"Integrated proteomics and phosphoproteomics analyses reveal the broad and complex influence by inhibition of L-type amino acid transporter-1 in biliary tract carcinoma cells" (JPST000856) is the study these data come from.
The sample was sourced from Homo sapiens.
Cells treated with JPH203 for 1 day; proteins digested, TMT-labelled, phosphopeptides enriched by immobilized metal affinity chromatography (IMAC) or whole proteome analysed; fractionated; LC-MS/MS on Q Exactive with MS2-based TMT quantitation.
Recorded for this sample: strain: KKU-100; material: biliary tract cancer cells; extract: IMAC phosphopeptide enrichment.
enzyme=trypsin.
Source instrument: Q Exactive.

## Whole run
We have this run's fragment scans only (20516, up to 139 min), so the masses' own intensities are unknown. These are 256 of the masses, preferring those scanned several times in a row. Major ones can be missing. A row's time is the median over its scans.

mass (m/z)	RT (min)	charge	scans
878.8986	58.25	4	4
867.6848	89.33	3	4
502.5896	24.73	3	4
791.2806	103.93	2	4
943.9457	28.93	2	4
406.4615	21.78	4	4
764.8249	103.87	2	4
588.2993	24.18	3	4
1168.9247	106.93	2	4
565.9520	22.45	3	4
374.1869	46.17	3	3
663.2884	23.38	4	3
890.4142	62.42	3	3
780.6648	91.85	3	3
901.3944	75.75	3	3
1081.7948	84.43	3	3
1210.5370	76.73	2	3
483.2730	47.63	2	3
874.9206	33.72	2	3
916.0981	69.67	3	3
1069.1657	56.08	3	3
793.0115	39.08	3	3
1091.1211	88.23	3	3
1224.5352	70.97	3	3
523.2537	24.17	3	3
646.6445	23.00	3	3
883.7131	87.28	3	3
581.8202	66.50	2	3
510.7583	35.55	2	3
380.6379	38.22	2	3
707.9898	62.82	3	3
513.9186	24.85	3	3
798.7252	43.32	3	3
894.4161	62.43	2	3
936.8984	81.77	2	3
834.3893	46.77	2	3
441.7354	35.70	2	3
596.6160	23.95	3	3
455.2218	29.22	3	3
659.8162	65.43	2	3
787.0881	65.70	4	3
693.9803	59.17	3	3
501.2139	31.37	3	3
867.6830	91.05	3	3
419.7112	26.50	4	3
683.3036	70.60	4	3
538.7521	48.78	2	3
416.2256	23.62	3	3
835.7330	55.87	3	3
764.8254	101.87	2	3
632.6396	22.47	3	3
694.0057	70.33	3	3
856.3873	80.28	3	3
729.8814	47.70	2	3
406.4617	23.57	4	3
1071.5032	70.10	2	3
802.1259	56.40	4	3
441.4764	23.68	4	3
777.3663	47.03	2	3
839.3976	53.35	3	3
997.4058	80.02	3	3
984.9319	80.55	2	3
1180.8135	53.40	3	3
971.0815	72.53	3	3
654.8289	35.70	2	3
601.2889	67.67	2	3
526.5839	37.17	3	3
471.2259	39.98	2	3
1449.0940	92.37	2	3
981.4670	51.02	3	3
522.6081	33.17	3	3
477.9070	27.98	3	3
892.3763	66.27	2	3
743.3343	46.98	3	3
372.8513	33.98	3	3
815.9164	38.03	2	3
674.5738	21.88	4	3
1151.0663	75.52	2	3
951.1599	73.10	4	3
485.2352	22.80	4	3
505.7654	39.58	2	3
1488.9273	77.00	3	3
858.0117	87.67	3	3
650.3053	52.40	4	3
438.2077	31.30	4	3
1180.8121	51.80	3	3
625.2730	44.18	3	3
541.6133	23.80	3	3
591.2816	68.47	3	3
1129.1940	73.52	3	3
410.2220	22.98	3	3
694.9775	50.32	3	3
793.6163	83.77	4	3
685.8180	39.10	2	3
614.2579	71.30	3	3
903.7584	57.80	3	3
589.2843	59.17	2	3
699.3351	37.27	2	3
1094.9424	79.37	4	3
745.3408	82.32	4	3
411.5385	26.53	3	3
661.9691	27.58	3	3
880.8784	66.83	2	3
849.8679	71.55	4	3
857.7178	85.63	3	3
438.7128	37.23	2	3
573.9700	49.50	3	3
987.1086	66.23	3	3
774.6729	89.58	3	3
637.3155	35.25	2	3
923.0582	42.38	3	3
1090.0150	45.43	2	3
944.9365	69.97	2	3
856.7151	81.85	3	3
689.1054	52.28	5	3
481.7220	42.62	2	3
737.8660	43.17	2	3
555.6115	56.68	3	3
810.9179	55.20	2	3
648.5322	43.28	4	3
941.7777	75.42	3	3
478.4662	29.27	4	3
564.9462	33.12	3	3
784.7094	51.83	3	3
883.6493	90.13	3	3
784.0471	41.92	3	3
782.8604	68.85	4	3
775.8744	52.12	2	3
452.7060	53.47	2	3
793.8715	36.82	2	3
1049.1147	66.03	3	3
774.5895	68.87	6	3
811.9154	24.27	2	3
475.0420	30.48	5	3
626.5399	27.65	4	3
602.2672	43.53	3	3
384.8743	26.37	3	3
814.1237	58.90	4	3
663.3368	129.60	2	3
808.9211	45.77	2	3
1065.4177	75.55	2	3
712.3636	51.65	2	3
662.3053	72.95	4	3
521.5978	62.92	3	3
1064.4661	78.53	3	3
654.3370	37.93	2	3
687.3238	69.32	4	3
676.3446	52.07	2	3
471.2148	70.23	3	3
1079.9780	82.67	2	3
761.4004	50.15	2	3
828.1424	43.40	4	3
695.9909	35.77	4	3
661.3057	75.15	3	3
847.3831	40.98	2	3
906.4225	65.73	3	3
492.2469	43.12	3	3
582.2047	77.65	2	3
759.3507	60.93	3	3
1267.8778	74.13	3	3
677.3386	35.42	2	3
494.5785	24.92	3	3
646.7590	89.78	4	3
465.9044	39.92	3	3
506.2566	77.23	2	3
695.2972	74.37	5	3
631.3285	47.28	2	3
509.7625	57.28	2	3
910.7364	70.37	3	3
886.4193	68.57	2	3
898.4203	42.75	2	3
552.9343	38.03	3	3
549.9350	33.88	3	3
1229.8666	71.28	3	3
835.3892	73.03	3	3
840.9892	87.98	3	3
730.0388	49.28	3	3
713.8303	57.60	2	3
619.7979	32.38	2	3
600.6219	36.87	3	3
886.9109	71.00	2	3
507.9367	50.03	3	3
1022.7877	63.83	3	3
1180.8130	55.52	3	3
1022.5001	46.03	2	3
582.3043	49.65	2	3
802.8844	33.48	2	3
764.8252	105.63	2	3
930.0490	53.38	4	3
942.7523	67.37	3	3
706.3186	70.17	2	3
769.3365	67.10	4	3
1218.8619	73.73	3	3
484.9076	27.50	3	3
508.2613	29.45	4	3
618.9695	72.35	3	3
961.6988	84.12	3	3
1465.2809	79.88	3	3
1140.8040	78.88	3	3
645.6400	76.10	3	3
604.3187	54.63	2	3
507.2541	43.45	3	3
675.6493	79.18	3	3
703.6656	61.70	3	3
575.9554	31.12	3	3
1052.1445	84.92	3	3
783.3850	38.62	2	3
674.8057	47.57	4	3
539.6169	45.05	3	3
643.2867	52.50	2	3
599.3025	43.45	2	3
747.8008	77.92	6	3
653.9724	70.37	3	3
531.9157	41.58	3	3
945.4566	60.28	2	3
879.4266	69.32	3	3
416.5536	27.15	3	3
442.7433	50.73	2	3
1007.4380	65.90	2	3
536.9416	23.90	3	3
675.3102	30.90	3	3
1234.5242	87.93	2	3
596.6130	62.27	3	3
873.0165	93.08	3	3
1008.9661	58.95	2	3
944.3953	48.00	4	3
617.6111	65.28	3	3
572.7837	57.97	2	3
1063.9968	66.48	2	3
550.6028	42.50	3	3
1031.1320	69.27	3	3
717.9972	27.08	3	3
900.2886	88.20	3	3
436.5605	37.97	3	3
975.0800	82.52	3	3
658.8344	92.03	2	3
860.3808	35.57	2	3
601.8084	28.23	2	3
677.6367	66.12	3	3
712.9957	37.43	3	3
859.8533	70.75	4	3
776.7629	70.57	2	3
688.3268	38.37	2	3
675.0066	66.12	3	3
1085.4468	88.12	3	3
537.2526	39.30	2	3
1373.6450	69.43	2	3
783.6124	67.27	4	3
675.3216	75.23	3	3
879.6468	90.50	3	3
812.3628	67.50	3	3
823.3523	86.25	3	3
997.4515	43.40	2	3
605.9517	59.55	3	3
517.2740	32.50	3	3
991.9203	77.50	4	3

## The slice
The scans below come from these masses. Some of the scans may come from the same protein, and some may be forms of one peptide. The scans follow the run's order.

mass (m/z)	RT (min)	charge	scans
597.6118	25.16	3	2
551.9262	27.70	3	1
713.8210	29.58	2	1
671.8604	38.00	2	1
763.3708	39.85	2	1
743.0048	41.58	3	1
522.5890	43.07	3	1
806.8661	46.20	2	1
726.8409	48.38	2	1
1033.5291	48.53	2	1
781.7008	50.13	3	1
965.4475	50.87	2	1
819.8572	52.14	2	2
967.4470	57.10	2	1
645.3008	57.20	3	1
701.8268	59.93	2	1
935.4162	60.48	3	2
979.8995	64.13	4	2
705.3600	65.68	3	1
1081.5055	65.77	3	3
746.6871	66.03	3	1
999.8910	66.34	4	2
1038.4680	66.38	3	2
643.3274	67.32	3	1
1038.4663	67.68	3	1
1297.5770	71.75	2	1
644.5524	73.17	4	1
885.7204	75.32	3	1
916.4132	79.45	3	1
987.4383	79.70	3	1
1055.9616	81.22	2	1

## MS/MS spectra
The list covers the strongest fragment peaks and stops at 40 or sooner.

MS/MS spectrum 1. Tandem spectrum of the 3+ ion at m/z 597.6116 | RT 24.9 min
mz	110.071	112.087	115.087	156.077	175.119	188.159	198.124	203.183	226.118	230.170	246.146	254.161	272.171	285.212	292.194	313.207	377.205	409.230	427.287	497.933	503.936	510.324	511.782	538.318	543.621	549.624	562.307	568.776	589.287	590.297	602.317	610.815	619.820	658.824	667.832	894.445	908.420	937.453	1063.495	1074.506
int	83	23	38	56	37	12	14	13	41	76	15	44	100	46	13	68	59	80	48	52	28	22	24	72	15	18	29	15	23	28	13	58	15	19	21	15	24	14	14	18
Ions assigned: imm H = 110.071; y3 = 409.230; intact tag = 230.170; b3-CH4SO = 538.318; b1 = 377.205; y1 = 156.077; imm R-NH3 = 112.087; y12-H3PO4(2+) = 658.824; b3 = 602.317
ID: (tmt)-M(ox)PQPSSGRES(ph)PRH
Confidence in the match: more likely than not
Source protein: Isoform 2 of NADH dehydrogenase [ubiquinone] flavoprotein 3, mitochondrial (NDUFV3, P56181-2) (or a close relative), if the peptide is right

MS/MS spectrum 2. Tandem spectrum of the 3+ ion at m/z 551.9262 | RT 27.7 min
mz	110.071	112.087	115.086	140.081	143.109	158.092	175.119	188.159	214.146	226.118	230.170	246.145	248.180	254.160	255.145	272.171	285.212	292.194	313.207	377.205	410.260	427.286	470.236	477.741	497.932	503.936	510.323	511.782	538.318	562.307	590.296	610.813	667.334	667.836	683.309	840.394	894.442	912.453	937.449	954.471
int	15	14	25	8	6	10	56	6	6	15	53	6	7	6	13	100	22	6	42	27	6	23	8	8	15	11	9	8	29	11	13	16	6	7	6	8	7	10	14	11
Ions assigned: y2 = 272.171; y1 = 175.119; intact tag = 230.170; b3-CH4SO = 538.318; b1 = 377.205; imm R-NH3 = 112.087; y11-H3PO4(2+) = 590.296; y2-NH3 = 255.145; y9-H3PO4 = 954.471; y1-NH3 = 158.092; b7-H2O = 912.453; y9-H3PO4(2+) = 477.741; y4-H3PO4 = 470.236; b2-CH4SO = 410.260; y2-H2O = 254.160
ID: (tmt)-M(ox)PQPSSGRES(ph)PR
Confidence in the match: more likely than not
Could also be: (tmt)-M(ox)PQPS(ph)SGRESPR (less likely)
Too few site-determining ions to place the modification firmly.
Source protein: Isoform 2 of NADH dehydrogenase [ubiquinone] flavoprotein 3, mitochondrial (NDUFV3, P56181-2) (or a close relative)

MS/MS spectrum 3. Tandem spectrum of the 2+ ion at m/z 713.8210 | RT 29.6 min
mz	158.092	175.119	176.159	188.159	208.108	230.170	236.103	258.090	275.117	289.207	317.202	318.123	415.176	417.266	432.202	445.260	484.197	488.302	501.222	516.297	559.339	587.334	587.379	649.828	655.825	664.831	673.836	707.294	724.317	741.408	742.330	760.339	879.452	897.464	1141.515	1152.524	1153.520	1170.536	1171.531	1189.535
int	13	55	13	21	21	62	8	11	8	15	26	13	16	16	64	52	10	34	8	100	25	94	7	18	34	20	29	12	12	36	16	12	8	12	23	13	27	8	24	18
Ions assigned: b3 = 516.297; b4 = 587.334; y3 = 432.202; intact tag = 230.170; y1 = 175.119; b2 = 445.260; b6 = 741.408; a3 = 488.302; b1 = 317.202; a4 = 559.339; precursor-H3PO4(2+) = 664.831; y7-H3PO4 = 742.330; a2 = 417.266; y3-NH3 = 415.176; a1 = 289.207; y1-NH3 = 158.092; y2-NH3 = 318.123; b8-H3PO4 = 897.464; int. PC(cam) = 258.090; y4-H3PO4 = 501.222
ID: (tmt)-SQAAPGSS(ph)PC(cam)R
Confidence in the match: almost certain
Source protein: Actin filament-associated protein 1 (AFAP1, Q8N556)

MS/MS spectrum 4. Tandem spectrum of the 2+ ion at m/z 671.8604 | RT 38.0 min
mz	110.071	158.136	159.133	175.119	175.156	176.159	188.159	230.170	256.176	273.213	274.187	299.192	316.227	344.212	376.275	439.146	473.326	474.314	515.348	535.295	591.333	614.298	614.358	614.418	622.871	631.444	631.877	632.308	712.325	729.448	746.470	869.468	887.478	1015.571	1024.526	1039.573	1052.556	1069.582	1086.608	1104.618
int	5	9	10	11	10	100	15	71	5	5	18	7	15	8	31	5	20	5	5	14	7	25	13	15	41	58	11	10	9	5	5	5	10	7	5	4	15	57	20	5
Ions assigned: intact tag = 230.170; y3 = 631.444; precursor-H3PO4(2+) = 622.871; b4-H3PO4 = 614.298; y2 = 274.187; y3-NH3 = 614.418; y1 = 175.119; y2-H2O = 256.176
ID: (tmt)-S(ph)EGEK(tmt)VR
Confidence in the match: highly likely
Source protein: Ryanodine receptor 3 (RYR3, Q15413) (or a close relative)

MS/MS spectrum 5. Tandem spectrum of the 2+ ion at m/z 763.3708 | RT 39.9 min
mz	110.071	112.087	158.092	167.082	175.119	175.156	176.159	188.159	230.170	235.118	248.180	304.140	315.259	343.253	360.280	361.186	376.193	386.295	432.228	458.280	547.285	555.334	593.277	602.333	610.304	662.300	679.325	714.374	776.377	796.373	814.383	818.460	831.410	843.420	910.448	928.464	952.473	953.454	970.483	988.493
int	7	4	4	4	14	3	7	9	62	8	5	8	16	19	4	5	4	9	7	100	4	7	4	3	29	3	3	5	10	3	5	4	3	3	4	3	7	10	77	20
Ions assigned: b2 = 458.280; y9-H3PO4 = 970.483; intact tag = 230.170; y5 = 610.304; b1 = 343.253; a1 = 315.259; y1 = 175.119; y7-H3PO4 = 776.377; int. PH = 235.118; b3 = 555.334; imm H = 110.071; y3 = 376.193; imm R-NH3 = 112.087; y1-NH3 = 158.092; b6-H3PO4 = 818.460; y5-NH3 = 593.277; y6-H3PO4 = 679.325
ID: (tmt)-LDPPPS(ph)PHSNR
Confidence in the match: almost certain
Source protein: Arf-GAP with GTPase, ANK repeat and PH domain-containing protein 3 (AGAP3, Q96P47)

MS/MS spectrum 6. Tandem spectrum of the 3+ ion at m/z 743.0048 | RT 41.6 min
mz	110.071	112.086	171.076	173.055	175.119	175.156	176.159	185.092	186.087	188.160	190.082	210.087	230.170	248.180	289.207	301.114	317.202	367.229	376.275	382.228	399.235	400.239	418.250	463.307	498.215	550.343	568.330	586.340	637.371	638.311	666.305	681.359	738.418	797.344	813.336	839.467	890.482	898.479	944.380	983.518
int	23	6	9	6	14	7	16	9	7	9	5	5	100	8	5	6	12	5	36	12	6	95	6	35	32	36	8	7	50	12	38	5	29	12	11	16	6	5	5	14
Ions assigned: intact tag = 230.170; b2-H3PO4 = 400.239; y4 = 637.371; b4 = 666.305; y3 = 550.343; y1 = 376.275; y2 = 463.307; b2 = 498.215; y5 = 738.418; y6 = 839.467; y8 = 983.518; a4 = 638.311; b1 = 317.202; b5 = 797.344; b4-H3PO4 = 568.330; int. GQ = 186.087; b6 = 944.380; a1 = 289.207
ID: (tmt)-ST(ph)PAMM(ox)NGQGSTTSSSK(tmt) selected as M+1
Confidence in the match: highly likely
Could also be: (tmt)-S(ph)TPAMM(ox)N(deam)GQGSTTSSSK(tmt) (less likely)
Source protein: Zinc finger protein AEBP2 (AEBP2, Q6ZN18)

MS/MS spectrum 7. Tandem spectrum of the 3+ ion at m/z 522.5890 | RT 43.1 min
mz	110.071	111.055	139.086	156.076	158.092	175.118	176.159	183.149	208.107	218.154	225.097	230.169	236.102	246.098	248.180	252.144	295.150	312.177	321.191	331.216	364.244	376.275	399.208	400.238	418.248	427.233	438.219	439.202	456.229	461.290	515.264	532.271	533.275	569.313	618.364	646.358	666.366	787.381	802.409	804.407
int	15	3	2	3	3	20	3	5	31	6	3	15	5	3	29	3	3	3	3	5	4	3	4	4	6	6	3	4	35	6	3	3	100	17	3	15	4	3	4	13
Ions assigned: b3 = 533.275; y4 = 456.229; y1 = 175.118; y5 = 569.313; b4 = 646.358; imm H = 110.071; intact tag = 230.169; b2 = 418.248; b1 = 331.216; y6 = 666.366; b2-H2O = 400.238; y4-NH3 = 439.202; b6-H3PO4 = 802.409; y3 = 399.208; y2-NH3 = 295.150; int. SH = 225.097; y1-NH3 = 158.092; b3-H2O = 515.264; y2 = 312.177; a4 = 618.364; y4-H2O = 438.219
ID: (tmt)-TSDISS(ph)PIGSHR
Confidence in the match: highly likely
Could also be: (tmt)-TSDIS(ph)SPIGSHR (less likely)
Too few site-determining ions to place the modification firmly.
Source protein: Zinc finger protein Rlf (RLF, Q13129)

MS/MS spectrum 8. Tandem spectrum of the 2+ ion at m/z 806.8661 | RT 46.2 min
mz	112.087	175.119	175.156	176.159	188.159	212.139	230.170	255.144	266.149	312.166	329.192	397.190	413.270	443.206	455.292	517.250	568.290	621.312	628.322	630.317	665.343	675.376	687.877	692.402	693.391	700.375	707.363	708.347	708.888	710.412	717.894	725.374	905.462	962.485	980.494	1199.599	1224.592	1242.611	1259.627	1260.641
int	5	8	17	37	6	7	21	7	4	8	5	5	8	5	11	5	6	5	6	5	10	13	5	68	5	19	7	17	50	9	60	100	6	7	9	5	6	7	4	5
Ions assigned: y7 = 725.374; intact tag = 230.170; y7-NH3 = 708.347; b2-H3PO4 = 455.292; y3-NH3 = 312.166; y1 = 175.119; y2-NH3 = 255.144; y10-H3PO4 = 962.485; y6 = 628.322; y9-H3PO4 = 905.462; int. PPAM = 397.190; y3 = 329.192; imm R-NH3 = 112.087; y4-NH3 = 443.206; int. PPA = 266.149
ID: (tmt)-S(ph)RGPT(ph)PPAMGPR
Confidence in the match: almost certain
Source protein: MAP7 domain-containing protein 1 (MAP7D1, Q3KQU3)

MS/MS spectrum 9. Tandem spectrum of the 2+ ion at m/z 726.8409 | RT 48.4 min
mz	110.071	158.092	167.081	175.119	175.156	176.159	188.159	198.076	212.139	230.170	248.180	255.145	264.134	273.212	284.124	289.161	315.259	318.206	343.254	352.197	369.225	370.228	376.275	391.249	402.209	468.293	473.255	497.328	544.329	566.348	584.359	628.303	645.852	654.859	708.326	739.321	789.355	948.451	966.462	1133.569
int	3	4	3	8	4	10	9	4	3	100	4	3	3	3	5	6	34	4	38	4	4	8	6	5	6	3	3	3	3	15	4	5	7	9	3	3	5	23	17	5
Ions assigned: intact tag = 230.170; b1 = 343.254; a1 = 315.259; b4-H3PO4 = 566.348; y1 = 175.119; y4-CH4SO = 402.209; y7 = 789.355; y6-CH4SO = 628.303; y1-NH3 = 158.092; b3 = 497.328
ID: (tmt)-IPGS(ph)PPESM(ox)GR
Confidence in the match: highly likely
Source protein: Rab GDP dissociation inhibitor beta (GDI2, P50395)

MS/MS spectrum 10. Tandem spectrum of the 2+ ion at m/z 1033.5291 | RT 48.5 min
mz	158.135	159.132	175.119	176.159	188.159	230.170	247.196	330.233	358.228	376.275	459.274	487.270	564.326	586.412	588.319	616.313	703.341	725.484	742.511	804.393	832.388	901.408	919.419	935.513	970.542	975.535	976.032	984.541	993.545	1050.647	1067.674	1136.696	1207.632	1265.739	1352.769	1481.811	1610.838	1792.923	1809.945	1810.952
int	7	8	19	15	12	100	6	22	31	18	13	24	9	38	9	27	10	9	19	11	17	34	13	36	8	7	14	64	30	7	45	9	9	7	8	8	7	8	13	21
Ions assigned: intact tag = 230.170; precursor-H3PO4(2+) = 984.541; y7 = 1067.674; y3 = 586.412; b6-H3PO4 = 901.408; b1 = 358.228; b3 = 616.313; b2 = 487.270; a1 = 330.233; y4 = 742.511; y1 = 376.275; b5 = 832.388; a2 = 459.274; a5 = 804.393; b4 = 703.341; y4-NH3 = 725.484; a3 = 588.319; y8-H3PO4 = 1136.696; y11-H3PO4 = 1481.811; y10-H3PO4 = 1352.769; y7-NH3 = 1050.647; y9-H3PO4 = 1265.739
ID: (tmt)-QEESES(ph)PVERPLK(tmt)
Confidence in the match: almost certain
Source protein: SRSF protein kinase 1 (SRPK1, Q96SB4)

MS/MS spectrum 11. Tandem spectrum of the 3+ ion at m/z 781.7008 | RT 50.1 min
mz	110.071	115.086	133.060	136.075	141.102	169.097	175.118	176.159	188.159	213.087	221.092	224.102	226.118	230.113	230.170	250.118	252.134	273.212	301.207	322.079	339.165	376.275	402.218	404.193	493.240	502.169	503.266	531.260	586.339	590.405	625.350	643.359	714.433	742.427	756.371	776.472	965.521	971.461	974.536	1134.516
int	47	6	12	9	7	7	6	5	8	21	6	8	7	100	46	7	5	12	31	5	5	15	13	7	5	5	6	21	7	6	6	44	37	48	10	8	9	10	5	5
Ions assigned: imm H = 110.071; intact tag = 230.170; b3 = 531.260; y1 = 376.275; b2 = 402.218; b8 = 971.461; b5 = 756.371; imm Y = 136.075; y5 = 776.472; y3 = 590.405; a3 = 503.266; y7-H3PO4 = 974.536; b9 = 1134.516
ID: (tmt)-GDEPQASGYHS(ph)EGETLK(tmt)
Confidence in the match: highly likely
Source protein: Ubiquitin carboxyl-terminal hydrolase 54 (USP54, Q70EL1)

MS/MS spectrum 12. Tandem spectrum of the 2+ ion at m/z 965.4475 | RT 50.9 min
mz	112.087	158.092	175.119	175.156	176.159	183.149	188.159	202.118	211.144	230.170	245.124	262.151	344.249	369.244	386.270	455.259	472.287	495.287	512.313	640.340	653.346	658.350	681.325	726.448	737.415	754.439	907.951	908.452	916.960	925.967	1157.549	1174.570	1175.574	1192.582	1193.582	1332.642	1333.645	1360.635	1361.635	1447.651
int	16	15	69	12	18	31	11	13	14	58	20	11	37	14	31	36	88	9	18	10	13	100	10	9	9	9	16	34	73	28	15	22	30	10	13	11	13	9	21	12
Ions assigned: y6 = 658.350; y4 = 472.287; y1 = 175.119; intact tag = 230.170; y4-NH3 = 455.259; b1 = 386.270; int. PL-CO = 183.149; b9-H3PO4 isotope = 1175.574; b9-H3PO4 = 1174.570; y2-NH3 = 245.124; b3-H3PO4 = 512.313; imm R-NH3 = 112.087; y1-NH3 = 158.092; int. PL = 211.144; y2 = 262.151; y6-H2O = 640.340; b5-H3PO4 = 754.439; b11-H3PO4 = 1360.635
ID: (tmt)-RGS(ph)LEMSSDGEPLSR
Confidence in the match: highly likely
Could also be: (tmt)-RGSLEMS(ph)SDGEPLSR (less likely); (tmt)-RGSLEMSS(ph)DGEPLSR (less likely)
Too few site-determining ions to place the modification firmly.
Source protein: Zinc finger protein AEBP2 (AEBP2, Q6ZN18)

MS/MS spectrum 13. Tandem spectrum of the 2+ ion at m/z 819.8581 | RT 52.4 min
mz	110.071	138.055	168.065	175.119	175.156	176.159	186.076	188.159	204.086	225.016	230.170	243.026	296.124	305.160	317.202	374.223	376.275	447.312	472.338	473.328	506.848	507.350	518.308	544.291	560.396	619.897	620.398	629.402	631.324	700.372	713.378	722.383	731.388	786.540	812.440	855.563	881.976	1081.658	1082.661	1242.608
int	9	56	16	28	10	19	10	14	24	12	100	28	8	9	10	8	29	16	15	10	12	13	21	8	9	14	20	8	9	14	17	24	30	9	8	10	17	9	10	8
Ions assigned: intact tag = 230.170; y1 = 175.119; y4 = 518.308; b1 = 317.202; y2-NH3 = 305.160; b5-H3PO4 = 631.324; y7-H3PO4 = 812.440; b2 = 374.223; b4-H2O = 544.291
ID: (tmt)-SGTSS(ph)PQS(ph)PVFR
Confidence in the match: about even
Could also be: (tmt)-SGTS(ph)SPQS(ph)PVFR (less likely); (tmt)-SGT(ph)SSPQS(ph)PVFR (less likely)
Too few site-determining ions to place the modification firmly.
Source protein: Actin filament-associated protein 1 (AFAP1, Q8N556)

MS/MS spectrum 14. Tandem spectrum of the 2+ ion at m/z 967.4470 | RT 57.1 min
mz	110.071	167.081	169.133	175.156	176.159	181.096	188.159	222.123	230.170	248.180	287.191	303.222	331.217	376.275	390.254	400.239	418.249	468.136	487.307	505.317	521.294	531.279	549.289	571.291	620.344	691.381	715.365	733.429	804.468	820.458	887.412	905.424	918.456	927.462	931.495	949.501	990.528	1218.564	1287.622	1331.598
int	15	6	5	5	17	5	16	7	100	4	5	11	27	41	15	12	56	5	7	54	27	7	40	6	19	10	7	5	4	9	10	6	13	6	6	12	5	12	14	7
Ions assigned: intact tag = 230.170; b2 = 418.249; y2 = 505.317; y1 = 376.275; b3 = 549.289; a3 = 521.294; b1 = 331.217; y3 = 620.344; a2 = 390.254; y10-H3PO4 = 1287.622; precursor-H3PO4(2+) = 918.456; b2-H2O = 400.239; y6 = 949.501; a1 = 303.222; b7-H3PO4 = 887.412; y5 = 820.458; y2-H2O = 487.307; b3-H2O = 531.279; b5-H3PO4 = 715.365; b11-H3PO4 = 1331.598; y6-H2O = 931.495; y4 = 733.429
ID: (tmt)-TSMPS(ph)GDESIDEK(tmt)
Confidence in the match: almost certain
Source protein: DNA excision repair protein ERCC-6 (ERCC6, Q03468)

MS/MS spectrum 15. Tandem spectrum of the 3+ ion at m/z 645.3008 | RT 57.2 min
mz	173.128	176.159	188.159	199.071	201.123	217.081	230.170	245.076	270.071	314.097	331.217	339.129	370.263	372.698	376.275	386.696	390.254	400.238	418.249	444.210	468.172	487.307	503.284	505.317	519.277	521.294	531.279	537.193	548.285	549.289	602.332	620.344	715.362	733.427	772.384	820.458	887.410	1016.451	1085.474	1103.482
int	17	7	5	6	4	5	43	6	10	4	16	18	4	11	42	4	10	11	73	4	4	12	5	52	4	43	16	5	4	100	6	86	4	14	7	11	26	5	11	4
Same neutral mass as scan 14, in a different charge state and at about the same time. The peaks in common include that scan's b1, b2, b3, y1, y2, y3, y4 and y5.
Ions assigned: b3 = 549.289; y3 = 620.344; b2 = 418.249; y2 = 505.317; intact tag = 230.170; a3 = 521.294; y1 = 376.275; b7-H3PO4 = 887.410; int. SI-CO = 173.128; b1 = 331.217; b3-H2O = 531.279; y4 = 733.427; y2-H2O = 487.307; b2-H2O = 400.238; y5 = 820.458; a2 = 390.254; b6-H3PO4 = 772.384; int. DE = 245.076; int. ES-H2O = 199.071; y3-H2O = 602.332; b8-H3PO4 = 1016.451; int. ES = 217.081; int. SI = 201.123; b9-H3PO4 = 1103.482; b5-H3PO4 = 715.362
ID: (tmt)-TSMPS(ph)GDESIDEK(tmt)
Confidence in the match: almost certain
Source protein: DNA excision repair protein ERCC-6 (ERCC6, Q03468)

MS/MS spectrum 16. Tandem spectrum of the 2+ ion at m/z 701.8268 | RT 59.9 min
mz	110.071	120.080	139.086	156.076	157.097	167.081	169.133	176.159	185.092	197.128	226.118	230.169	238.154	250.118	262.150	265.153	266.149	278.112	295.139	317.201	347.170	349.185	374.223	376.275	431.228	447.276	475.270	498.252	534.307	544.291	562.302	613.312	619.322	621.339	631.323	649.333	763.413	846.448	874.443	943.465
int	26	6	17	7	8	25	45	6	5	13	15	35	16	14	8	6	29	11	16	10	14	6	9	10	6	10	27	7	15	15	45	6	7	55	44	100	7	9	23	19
Ions assigned: b5 = 649.333; a5 = 621.339; int. PV-CO = 169.133; b4 = 562.302; b5-H2O = 631.323; intact tag = 230.169; b3 = 475.270; int. SP-H2O = 167.081; b7 = 874.443; b8-H3PO4 = 943.465; a4 = 534.307; b4-H2O = 544.291; int. PQ = 226.118; int. PV = 197.128; a3 = 447.276; b1 = 317.201; a7 = 846.448; b2 = 374.223; int. SP-CO = 157.097; y4-H3PO4 = 431.228; imm F = 120.080; y2 = 265.153; int. SP = 185.092
ID: (tmt)-SGTSSPQS(ph)PVF
Confidence in the match: almost certain
Source protein: Actin filament-associated protein 1 (AFAP1, Q8N556)

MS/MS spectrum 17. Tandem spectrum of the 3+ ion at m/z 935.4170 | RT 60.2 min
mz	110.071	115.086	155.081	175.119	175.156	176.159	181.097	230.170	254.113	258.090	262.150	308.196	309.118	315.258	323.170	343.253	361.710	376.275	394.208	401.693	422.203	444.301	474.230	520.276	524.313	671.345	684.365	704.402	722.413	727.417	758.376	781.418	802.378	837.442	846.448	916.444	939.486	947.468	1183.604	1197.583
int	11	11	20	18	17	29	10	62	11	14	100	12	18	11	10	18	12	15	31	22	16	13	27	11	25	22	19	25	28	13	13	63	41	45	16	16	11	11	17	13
Ions assigned: y2 = 262.150; y7 = 781.418; intact tag = 230.170; y4 = 474.230; y6 = 684.365; y1 = 175.119; y12 = 1197.583; int. PPI = 308.196; y9 = 939.486; int. PPIPD = 520.276
ID: (tmt)-SRS(ph)PT(ph)PPSS(ph)AGLGSNSAPPIPDSR
Confidence in the match: less likely
Could also be: (tmt)-SRS(ph)PT(ph)PPS(ph)SAGLGSNSAPPIPDSR (less likely); (tmt)-S(ph)RS(ph)PT(ph)PPSSAGLGSNSAPPIPDSR (less likely); (tmt)-SRSPT(ph)PPS(ph)S(ph)AGLGSNSAPPIPDSR (less likely)
Too few site-determining ions to place the modification firmly.
Source protein: Calcium homeostasis endoplasmic reticulum protein (CHERP, Q8IWX8), if the peptide is right

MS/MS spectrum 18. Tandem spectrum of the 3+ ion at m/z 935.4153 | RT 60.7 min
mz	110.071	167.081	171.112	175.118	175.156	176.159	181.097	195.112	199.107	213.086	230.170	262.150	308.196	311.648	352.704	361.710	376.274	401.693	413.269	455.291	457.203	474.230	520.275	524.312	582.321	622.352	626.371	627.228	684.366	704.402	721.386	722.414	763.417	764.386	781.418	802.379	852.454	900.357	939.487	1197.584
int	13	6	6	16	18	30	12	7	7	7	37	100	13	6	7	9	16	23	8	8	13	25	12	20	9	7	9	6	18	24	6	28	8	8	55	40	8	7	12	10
Ions assigned: y2 = 262.150; y7 = 781.418; intact tag = 230.170; y4 = 474.230; y6 = 684.366; y1 = 175.118; int. PPI = 308.196; y4-NH3 = 457.203; y9 = 939.487; int. PPIPD = 520.275; y12 = 1197.584; y7-NH3 = 764.386; b2-H3PO4 = 455.291; y8 = 852.454; b5-H3PO4 = 900.357; int. PD = 213.086; int. PP = 195.112; int. GL = 171.112; b3-H3PO4(2+) = 311.648
ID: (tmt)-S(ph)RS(ph)PT(ph)PPSSAGLGSNSAPPIPDSR
Confidence in the match: more likely than not
Could also be: (tmt)-S(ph)RS(ph)PTPPSS(ph)AGLGSNSAPPIPDSR (less likely); (tmt)-S(ph)RS(ph)PTPPS(ph)SAGLGSNSAPPIPDSR (less likely)
Too few site-determining ions to place the modification firmly.
Source protein: Calcium homeostasis endoplasmic reticulum protein (CHERP, Q8IWX8)

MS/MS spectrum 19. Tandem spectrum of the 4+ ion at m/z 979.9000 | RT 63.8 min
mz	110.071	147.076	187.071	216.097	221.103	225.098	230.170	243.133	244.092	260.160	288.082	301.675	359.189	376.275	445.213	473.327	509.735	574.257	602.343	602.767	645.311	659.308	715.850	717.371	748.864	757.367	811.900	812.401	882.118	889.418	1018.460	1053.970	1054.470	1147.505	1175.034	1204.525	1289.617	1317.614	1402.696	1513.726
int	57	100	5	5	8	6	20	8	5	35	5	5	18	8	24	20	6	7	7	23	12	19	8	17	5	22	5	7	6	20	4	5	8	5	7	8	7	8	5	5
Ions assigned: y1 = 147.076; imm H = 110.071; y2 = 260.160; b6(2+) = 445.213; b9(2+) = 602.767; b5-NH3 = 757.367; b6 = 889.418; intact tag = 230.170; b10(2+) = 659.308; b4(2+) = 359.189; b4 = 717.371; b9 = 1204.525; b11(2+) = 715.850; b10 = 1317.614; y2-NH3 = 243.133; b8(2+) = 574.257; b3 = 602.343; a10 = 1289.617; b7(2+) = 509.735; int. HS = 225.098; b12-H3PO4 = 1513.726; int. SQ = 216.097; int. DDG = 288.082; b3(2+) = 301.675; int. EG = 187.071; int. QD = 244.092; b8 = 1147.505; b7 = 1018.460
ID: (tmt)-TRDDGDEEGLLT(ph)HS(ph)EEELEHSQDTDADDGALQ
Confidence in the match: less likely
Could also be: (tmt)-TRDDGDEEGLLT(ph)HSEEELEHS(ph)QDTDADDGALQ (less likely); (tmt)-TRDDGDEEGLLT(ph)HSEEELEHSQDT(ph)DADDGALQ (less likely)
Too few site-determining ions to place the modification firmly.
Source protein: RNA-binding protein Raly (RALY, Q9UKM9)

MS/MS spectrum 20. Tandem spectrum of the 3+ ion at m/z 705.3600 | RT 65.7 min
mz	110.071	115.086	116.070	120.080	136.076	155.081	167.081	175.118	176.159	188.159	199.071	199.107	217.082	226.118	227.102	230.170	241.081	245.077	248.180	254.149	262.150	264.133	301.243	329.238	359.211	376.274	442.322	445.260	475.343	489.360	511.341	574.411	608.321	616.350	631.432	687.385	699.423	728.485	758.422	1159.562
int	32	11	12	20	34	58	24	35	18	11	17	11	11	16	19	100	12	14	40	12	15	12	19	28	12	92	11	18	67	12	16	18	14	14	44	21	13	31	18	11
Ions assigned: intact tag = 230.170; y1 = 376.274; y2 = 475.343; y4 = 631.432; y5 = 728.485; b1 = 329.238; a1 = 301.243; y3 = 574.411; b3-H3PO4 = 511.341; b5-H3PO4 = 699.423; int. PGV = 254.149; b2 = 442.322; b9-H3PO4 = 1159.562
ID: (tmt)-VLS(ph)STSEEDEPGVVK(tmt)
Confidence in the match: more likely than not
Could also be: (tmt)-VLSS(ph)TSEEDEPGVVK(tmt) (less likely); (tmt)-VLSST(ph)SEEDEPGVVK(tmt) (less likely)
Too few site-determining ions to place the modification firmly.
Source protein: Nuclear receptor coactivator 7 (NCOA7, Q8NI08)

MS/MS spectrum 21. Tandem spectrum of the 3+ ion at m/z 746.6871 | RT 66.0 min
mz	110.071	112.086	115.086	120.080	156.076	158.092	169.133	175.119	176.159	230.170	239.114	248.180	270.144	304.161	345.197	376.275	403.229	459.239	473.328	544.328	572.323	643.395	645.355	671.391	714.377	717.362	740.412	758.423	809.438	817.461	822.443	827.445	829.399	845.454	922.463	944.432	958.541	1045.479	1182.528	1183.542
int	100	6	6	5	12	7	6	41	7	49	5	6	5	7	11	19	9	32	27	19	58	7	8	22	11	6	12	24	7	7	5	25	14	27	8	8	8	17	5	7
Ions assigned: imm H = 110.071; b3 = 572.323; intact tag = 230.170; y1 = 175.119; b2 = 459.239; b6 = 845.454; b6-H2O = 827.445; b5 = 758.423; b4 = 671.391; a3 = 544.328; y9-H3PO4 = 1045.479; y7-H3PO4 = 829.399; b5-H2O = 740.412; b1 = 345.197; y6-H3PO4 = 714.377; y3 = 403.229; b7 = 958.541; y8-H3PO4 = 944.432; y5 = 645.355; y1-NH3 = 158.092; y2 = 304.161; a4 = 643.395; a6 = 817.461; imm R-NH3 = 112.086; y10-H3PO4 = 1182.528; int. HT = 239.114
ID: (tmt)-DNLVSSIHTDDS(ph)LEVER
Confidence in the match: almost certain
Source protein: Zinc finger MYM-type protein 4 (ZMYM4, Q5VZL5)

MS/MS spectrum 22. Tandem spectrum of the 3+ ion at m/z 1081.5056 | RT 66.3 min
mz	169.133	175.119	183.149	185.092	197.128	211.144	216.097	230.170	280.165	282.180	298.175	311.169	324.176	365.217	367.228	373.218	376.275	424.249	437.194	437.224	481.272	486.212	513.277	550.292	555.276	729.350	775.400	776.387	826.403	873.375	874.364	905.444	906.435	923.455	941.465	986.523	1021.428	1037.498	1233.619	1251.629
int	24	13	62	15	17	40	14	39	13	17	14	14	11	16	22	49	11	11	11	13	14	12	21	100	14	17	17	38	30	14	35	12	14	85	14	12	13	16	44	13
Ions assigned: no assignments
ID: none found

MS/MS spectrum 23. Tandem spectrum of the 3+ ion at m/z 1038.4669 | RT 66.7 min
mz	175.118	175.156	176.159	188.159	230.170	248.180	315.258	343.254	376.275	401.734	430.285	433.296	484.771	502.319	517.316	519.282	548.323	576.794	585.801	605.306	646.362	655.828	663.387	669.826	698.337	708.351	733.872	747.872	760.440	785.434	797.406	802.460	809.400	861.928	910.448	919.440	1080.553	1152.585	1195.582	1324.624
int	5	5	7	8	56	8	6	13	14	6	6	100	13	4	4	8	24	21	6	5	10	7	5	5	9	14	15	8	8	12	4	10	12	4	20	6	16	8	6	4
Ions assigned: y2 = 433.296; intact tag = 230.170; y3 = 548.323; y1 = 376.275; y4 = 708.351; b7-H2O(2+) = 484.771; b1 = 343.254; b5-NH3 = 785.434; b4 = 646.362; b5 = 802.460; b9-H2O(2+) = 585.801; b5(2+) = 401.734; a1 = 315.258; b2 = 430.285; b3 = 517.316
ID: (tmt)-LSSERPSSDGEGVVENGIT(ph)T(ph)C(cam)N(deam)GK(tmt) selected as M+1
Confidence in the match: highly likely
Source protein: Actin filament-associated protein 1 (AFAP1, Q8N556)

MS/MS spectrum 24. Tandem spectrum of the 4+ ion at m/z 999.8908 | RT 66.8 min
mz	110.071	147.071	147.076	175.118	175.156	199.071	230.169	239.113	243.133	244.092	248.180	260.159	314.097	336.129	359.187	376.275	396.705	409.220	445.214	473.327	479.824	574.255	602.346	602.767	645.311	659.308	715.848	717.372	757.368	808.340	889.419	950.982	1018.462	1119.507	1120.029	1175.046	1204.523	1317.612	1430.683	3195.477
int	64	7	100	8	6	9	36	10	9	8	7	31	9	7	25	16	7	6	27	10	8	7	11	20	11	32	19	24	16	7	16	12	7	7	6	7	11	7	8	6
Ions assigned: y1 = 147.076; imm H = 110.071; intact tag = 230.169; b10(2+) = 659.308; y2 = 260.159; b6(2+) = 445.214; b4(2+) = 359.187; b4 = 717.372; b9(2+) = 602.767; b11(2+) = 715.848; b5-NH3 = 757.368; b6 = 889.419; b3 = 602.346; b9 = 1204.523; y2-NH3 = 243.133; int. QD = 244.092; b11 = 1430.683; b7 = 1018.462; b10 = 1317.612; b8(2+) = 574.255; b18-H3PO4(2+) = 1119.507
ID: (tmt)-TRDDGDEEGLLT(ph)HSEEELEHS(ph)QDT(ph)DADDGALQ
Confidence in the match: about even
Could also be: (tmt)-TRDDGDEEGLLT(ph)HS(ph)EEELEHS(ph)QDTDADDGALQ (less likely); (tmt)-TRDDGDEEGLLT(ph)HS(ph)EEELEHSQDT(ph)DADDGALQ (less likely); (tmt)-TRDDGDEEGLLTHS(ph)EEELEHS(ph)QDT(ph)DADDGALQ (less likely)
Too few site-determining ions to place the modification firmly.
Source protein: RNA-binding protein Raly (RALY, Q9UKM9)

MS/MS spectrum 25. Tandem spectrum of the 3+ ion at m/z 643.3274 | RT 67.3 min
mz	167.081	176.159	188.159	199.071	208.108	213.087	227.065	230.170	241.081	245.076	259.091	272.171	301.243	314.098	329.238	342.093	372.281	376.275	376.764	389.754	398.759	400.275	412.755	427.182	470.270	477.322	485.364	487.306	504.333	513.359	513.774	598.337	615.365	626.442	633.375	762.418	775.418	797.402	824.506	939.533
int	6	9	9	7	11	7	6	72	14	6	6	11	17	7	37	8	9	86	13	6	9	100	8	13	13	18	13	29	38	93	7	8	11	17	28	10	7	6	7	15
Ions assigned: b2 = 400.275; b3 = 513.359; y1 = 376.275; intact tag = 230.170; y2 = 504.333; b1 = 329.238; y2-NH3 = 487.306; y3 = 633.375; a1 = 301.243; b4 = 626.442; b7-H3PO4 = 939.533; int. EE-H2O = 241.081; a3 = 485.364; y3-H2O = 615.365; y4 = 762.418; a2 = 372.281; b6-H3PO4 = 824.506; int. DE-H2O = 227.065; int. EE = 259.091; int. DE = 245.076
ID: (tmt)-VAILT(ph)DDEEEQK(tmt)
Confidence in the match: almost certain
Source protein: Major facilitator superfamily domain-containing protein 6 (MFSD6, Q6ZSS7)

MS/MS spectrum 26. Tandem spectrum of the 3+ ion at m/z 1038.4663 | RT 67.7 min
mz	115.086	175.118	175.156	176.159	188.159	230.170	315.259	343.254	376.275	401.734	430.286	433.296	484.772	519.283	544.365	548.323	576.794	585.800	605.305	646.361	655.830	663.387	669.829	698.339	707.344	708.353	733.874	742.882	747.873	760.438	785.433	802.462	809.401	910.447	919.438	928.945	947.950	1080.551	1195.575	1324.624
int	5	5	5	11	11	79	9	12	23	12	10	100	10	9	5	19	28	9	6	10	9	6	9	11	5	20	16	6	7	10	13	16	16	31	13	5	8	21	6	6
Ions assigned: y2 = 433.296; intact tag = 230.170; y1 = 376.275; y4 = 708.353; y3 = 548.323; b5 = 802.462; b5-NH3 = 785.433; b1 = 343.254; b5(2+) = 401.734; b7-H2O(2+) = 484.772; b2 = 430.286; b4 = 646.361; a1 = 315.259; b9-H2O(2+) = 585.800; b12-H2O(2+) = 707.344
ID: (tmt)-LSSERPSSDGEGVVENGIT(ph)T(ph)C(cam)N(deam)GK(tmt) selected as M+1
Confidence in the match: more likely than not
Source protein: Actin filament-associated protein 1 (AFAP1, Q8N556), if the peptide is right

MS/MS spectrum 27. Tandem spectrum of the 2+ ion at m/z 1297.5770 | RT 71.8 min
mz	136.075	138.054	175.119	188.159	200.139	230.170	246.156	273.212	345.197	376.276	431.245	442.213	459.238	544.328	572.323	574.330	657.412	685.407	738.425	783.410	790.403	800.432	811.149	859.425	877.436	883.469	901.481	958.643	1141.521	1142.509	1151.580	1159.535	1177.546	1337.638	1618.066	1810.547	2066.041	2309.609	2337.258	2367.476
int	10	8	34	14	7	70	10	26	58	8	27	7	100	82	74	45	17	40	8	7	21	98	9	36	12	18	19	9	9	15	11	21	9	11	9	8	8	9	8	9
Ions assigned: b2 = 459.238; b5 = 800.432; a3 = 544.328; b3 = 572.323; intact tag = 230.170; b1 = 345.197; y6 = 574.330; b4 = 685.407; y9-H3PO4 = 859.425; y1 = 175.119; a2 = 431.245; y8 = 790.403; y12-H3PO4 = 1159.535; b6 = 901.481; b6-H2O = 883.469; a4 = 657.412; b10 = 1337.638; b8 = 1151.580; y2 = 246.156; imm Y = 136.075; b2-NH3 = 442.213; b5-NH3 = 783.410
ID: (tmt)-DNLLDTYSADQGDS(ph)SEGGTLAR
Confidence in the match: highly likely
Source protein: Sulfhydryl oxidase 2 (QSOX2, Q6ZRP7)

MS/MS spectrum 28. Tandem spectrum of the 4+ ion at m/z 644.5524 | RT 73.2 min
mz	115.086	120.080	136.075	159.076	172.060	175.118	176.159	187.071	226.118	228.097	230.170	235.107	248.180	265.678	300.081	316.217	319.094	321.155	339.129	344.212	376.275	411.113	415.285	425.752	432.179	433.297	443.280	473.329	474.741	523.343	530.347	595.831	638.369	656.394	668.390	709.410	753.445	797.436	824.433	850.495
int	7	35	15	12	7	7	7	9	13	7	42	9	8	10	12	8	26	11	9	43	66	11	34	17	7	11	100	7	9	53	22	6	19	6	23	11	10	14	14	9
Ions assigned: b2 = 443.280; y1 = 376.275; y2 = 523.343; b1 = 344.212; intact tag = 230.170; imm F = 120.080; a2 = 415.285; b4 = 668.390; y3 = 638.369; y5 = 824.433; b5 = 797.436; int. PQ = 226.118; int. DA-CO = 159.076; y4 = 709.410; int. DA = 187.071; a1 = 316.217
ID: (tmt)-NVPQEES(ph)LEDSDVDADFK(tmt)
Confidence in the match: more likely than not
Could also be: (tmt)-NVPQEESLEDS(ph)DVDADFK(tmt) (less likely)
Too few site-determining ions to place the modification firmly.
Source protein: Importin subunit alpha-4 (KPNA3, O00505)

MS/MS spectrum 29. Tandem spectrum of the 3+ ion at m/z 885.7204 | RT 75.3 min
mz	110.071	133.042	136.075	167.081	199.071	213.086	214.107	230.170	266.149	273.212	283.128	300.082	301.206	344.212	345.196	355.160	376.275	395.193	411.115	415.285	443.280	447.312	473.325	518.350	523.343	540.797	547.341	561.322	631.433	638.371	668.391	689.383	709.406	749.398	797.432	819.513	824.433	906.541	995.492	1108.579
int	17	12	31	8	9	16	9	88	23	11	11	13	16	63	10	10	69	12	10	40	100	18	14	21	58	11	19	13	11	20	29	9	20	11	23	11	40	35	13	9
Ions assigned: b2 = 443.280; intact tag = 230.170; y1 = 376.275; b1 = 344.212; y2 = 523.343; a2 = 415.285; y5 = 824.433; b4 = 668.391; b5 = 797.432; y4 = 709.406; y3 = 638.371; b7-H3PO4 = 995.492; int. PQE = 355.160; b8-H3PO4 = 1108.579
ID: (tmt)-NVPQEES(ph)LEDS(ph)DVDADFK(tmt)
Confidence in the match: almost certain
Source protein: Importin subunit alpha-4 (KPNA3, O00505)

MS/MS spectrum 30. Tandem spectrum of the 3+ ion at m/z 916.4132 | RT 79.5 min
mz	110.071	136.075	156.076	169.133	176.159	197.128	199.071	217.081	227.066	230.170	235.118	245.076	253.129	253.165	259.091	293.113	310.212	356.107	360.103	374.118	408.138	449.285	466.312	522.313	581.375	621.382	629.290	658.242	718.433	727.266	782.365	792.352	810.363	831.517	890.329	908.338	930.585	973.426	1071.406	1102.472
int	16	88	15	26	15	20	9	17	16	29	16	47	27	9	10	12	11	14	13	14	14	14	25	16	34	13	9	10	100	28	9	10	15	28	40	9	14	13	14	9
Ions assigned: y6 = 718.433; imm Y = 136.075; int. ED = 245.076; b5-H2O = 890.329; intact tag = 230.170; y7 = 831.517; b4-H2O = 727.266; y2 = 253.129; int. PV-CO = 169.133; int. PVLR = 466.312; int. PV = 197.128; int. ED-CO = 217.081; y4 = 522.313; imm H = 110.071; int. ED-H2O = 227.066; y2-H2O = 235.118; y1 = 156.076; b5-H3PO4 = 810.363; int. EDE = 374.118; y8 = 930.585; int. YED = 408.138; int. EDE-H2O = 356.107; b6 = 1071.406; int. DED = 360.103; b6-H3PO4 = 973.426; y5 = 621.382; int. YE = 293.113; int. VLP = 310.212; b3 = 658.242; int. EE = 259.091; b5 = 908.338; b7-H3PO4 = 1102.472
ID: (tmt)-S(ph)TC(cam)SYYEDEDEEVLPVLRPH
Confidence in the match: more likely than not
Could also be: (tmt)-ST(ph)C(cam)SYYEDEDEEVLPVLRPH (less likely)
Too few site-determining ions to place the modification firmly.
Source protein: Nuclear receptor coactivator 7 (NCOA7, Q8NI08)

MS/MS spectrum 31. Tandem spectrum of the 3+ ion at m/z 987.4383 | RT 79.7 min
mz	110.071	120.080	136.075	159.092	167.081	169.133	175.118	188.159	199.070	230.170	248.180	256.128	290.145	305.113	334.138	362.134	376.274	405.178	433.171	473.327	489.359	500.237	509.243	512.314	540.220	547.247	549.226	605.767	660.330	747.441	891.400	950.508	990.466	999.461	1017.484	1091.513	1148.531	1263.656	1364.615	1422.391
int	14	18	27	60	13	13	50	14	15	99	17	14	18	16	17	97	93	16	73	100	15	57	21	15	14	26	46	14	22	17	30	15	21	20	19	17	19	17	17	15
Ions assigned: intact tag = 230.170; imm W = 159.092; b7-H3PO4(2+) = 500.237; y1 = 175.118; b7(2+) = 549.226; y8 = 891.400; y5 = 547.247; y6 = 660.330; y9 = 990.466; b7-H3PO4 = 999.461; y11 = 1148.531; y2 = 290.145; y10 = 1091.513; y13 = 1364.615; b3-H3PO4 = 512.314; b8(2+) = 605.767; b7-H2O(2+) = 540.220
ID: (tmt)-RGS(ph)ENEDLWAESEGTVAC(cam)LGAEDR
Confidence in the match: almost certain
Source protein: Peroxisomal membrane protein PEX13 (PEX13, Q92968)

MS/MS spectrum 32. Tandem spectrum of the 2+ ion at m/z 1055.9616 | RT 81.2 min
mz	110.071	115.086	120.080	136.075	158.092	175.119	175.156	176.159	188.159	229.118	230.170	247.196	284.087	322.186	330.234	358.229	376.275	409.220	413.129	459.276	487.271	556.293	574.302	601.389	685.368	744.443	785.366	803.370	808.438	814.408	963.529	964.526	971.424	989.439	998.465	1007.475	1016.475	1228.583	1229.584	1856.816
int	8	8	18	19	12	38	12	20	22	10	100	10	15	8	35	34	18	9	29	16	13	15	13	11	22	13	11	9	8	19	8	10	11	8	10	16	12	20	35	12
Ions assigned: intact tag = 230.170; y1 = 175.119; a1 = 330.234; b1 = 358.229; y5 = 685.368; y10 = 1228.583; imm Y = 136.075; y6 = 814.408; imm F = 120.080; a2 = 459.276; b3-H3PO4 = 556.293; b2 = 487.271; y1-NH3 = 158.092; b8-H3PO4 = 971.424; b6-H3PO4 = 785.366; int. EV = 229.118; y3 = 409.220; y2 = 322.186
ID: (tmt)-QES(ph)GGDGEVEEYLSFR
Confidence in the match: almost certain
Source protein: DNA excision repair protein ERCC-6 (ERCC6, Q03468)

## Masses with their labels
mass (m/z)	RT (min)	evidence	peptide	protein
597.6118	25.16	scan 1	(tmt)-M(ox)PQPSSGRES(ph)PRH (uncertain)	NDUFV3 (or a close relative), if the peptide is right
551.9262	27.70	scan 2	(tmt)-M(ox)PQPSSGRES(ph)PR (site uncertain)	NDUFV3 (or a close relative)
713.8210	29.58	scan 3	(tmt)-SQAAPGSS(ph)PC(cam)R	AFAP1
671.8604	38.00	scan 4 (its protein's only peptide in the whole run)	(tmt)-S(ph)EGEK(tmt)VR	RYR3 (or a close relative) (rests on one peptide)
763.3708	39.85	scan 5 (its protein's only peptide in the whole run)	(tmt)-LDPPPS(ph)PHSNR	AGAP3 (rests on one peptide)
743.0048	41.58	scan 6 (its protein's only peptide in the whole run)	(tmt)-ST(ph)PAMM(ox)NGQGSTTSSSK(tmt) selected as M+1 (modification uncertain)	AEBP2 (rests on one peptide)
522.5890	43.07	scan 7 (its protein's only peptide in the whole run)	(tmt)-TSDISS(ph)PIGSHR (site uncertain)	RLF (rests on one peptide)
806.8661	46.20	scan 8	(tmt)-S(ph)RGPT(ph)PPAMGPR	MAP7D1
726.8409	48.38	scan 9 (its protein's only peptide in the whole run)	(tmt)-IPGS(ph)PPESM(ox)GR	GDI2 (rests on one peptide)
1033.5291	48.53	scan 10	(tmt)-QEESES(ph)PVERPLK(tmt)	SRPK1
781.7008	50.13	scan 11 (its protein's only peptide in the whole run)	(tmt)-GDEPQASGYHS(ph)EGETLK(tmt)	USP54 (rests on one peptide)
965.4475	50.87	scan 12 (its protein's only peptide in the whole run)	(tmt)-RGS(ph)LEMSSDGEPLSR (site uncertain)	AEBP2 (rests on one peptide)
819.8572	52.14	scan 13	(tmt)-SGTSS(ph)PQS(ph)PVFR (site uncertain)	AFAP1
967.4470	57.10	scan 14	(tmt)-TSMPS(ph)GDESIDEK(tmt)	ERCC6
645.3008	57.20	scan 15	(tmt)-TSMPS(ph)GDESIDEK(tmt)	ERCC6
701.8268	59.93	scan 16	(tmt)-SGTSSPQS(ph)PVF	AFAP1
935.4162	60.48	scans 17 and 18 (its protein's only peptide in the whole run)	(tmt)-S(ph)RS(ph)PT(ph)PPSSAGLGSNSAPPIPDSR (site uncertain)	CHERP (rests on one peptide)
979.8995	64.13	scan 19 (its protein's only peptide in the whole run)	(tmt)-TRDDGDEEGLLT(ph)HS(ph)EEELEHSQDTDADDGALQ (site uncertain)	RALY (rests on one peptide)
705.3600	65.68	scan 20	(tmt)-VLS(ph)STSEEDEPGVVK(tmt) (site uncertain)	NCOA7
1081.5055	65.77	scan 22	unassigned	-
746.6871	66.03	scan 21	(tmt)-DNLVSSIHTDDS(ph)LEVER	ZMYM4
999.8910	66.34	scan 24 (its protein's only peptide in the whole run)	(tmt)-TRDDGDEEGLLT(ph)HSEEELEHS(ph)QDT(ph)DADDGALQ (site uncertain)	RALY (rests on one peptide)
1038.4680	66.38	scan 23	(tmt)-LSSERPSSDGEGVVENGIT(ph)T(ph)C(cam)N(deam)GK(tmt) selected as M+1	AFAP1
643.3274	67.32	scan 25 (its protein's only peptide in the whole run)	(tmt)-VAILT(ph)DDEEEQK(tmt)	MFSD6 (rests on one peptide)
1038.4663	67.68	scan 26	(tmt)-LSSERPSSDGEGVVENGIT(ph)T(ph)C(cam)N(deam)GK(tmt) selected as M+1 (uncertain)	AFAP1, if the peptide is right
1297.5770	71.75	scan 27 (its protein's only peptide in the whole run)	(tmt)-DNLLDTYSADQGDS(ph)SEGGTLAR	QSOX2 (rests on one peptide)
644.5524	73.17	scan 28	(tmt)-NVPQEES(ph)LEDSDVDADFK(tmt) (site uncertain)	KPNA3
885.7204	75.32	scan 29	(tmt)-NVPQEES(ph)LEDS(ph)DVDADFK(tmt)	KPNA3
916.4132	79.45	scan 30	(tmt)-S(ph)TC(cam)SYYEDEDEEVLPVLRPH (site uncertain)	NCOA7
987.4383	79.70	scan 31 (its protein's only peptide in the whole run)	(tmt)-RGS(ph)ENEDLWAESEGTVAC(cam)LGAEDR	PEX13 (rests on one peptide)
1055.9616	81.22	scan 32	(tmt)-QES(ph)GGDGEVEEYLSFR	ERCC6

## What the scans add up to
- Scans 3, 13, 16 and 23: 4 peptides of Actin filament-associated protein 1 (AFAP1, Q8N556). These scans cover residues 276-299, 661-672 and 704-714 of its 730 residues. Scan 26 may belong here too.
- Scans 6 and 12: 2 peptides of Zinc finger protein AEBP2 (AEBP2, Q6ZN18). These scans cover residues 204-218 and 241-257 of its 517 residues.
- Scans 14, 15 and 32: 2 peptides of DNA excision repair protein ERCC-6 (ERCC6, Q03468). These scans cover residues 33-48 and 1138-1150 of its 1493 residues.
- Scans 20 and 30: 2 peptides of Nuclear receptor coactivator 7 (NCOA7, Q8NI08). These scans cover residues 206-220 and 760-779 of its 942 residues.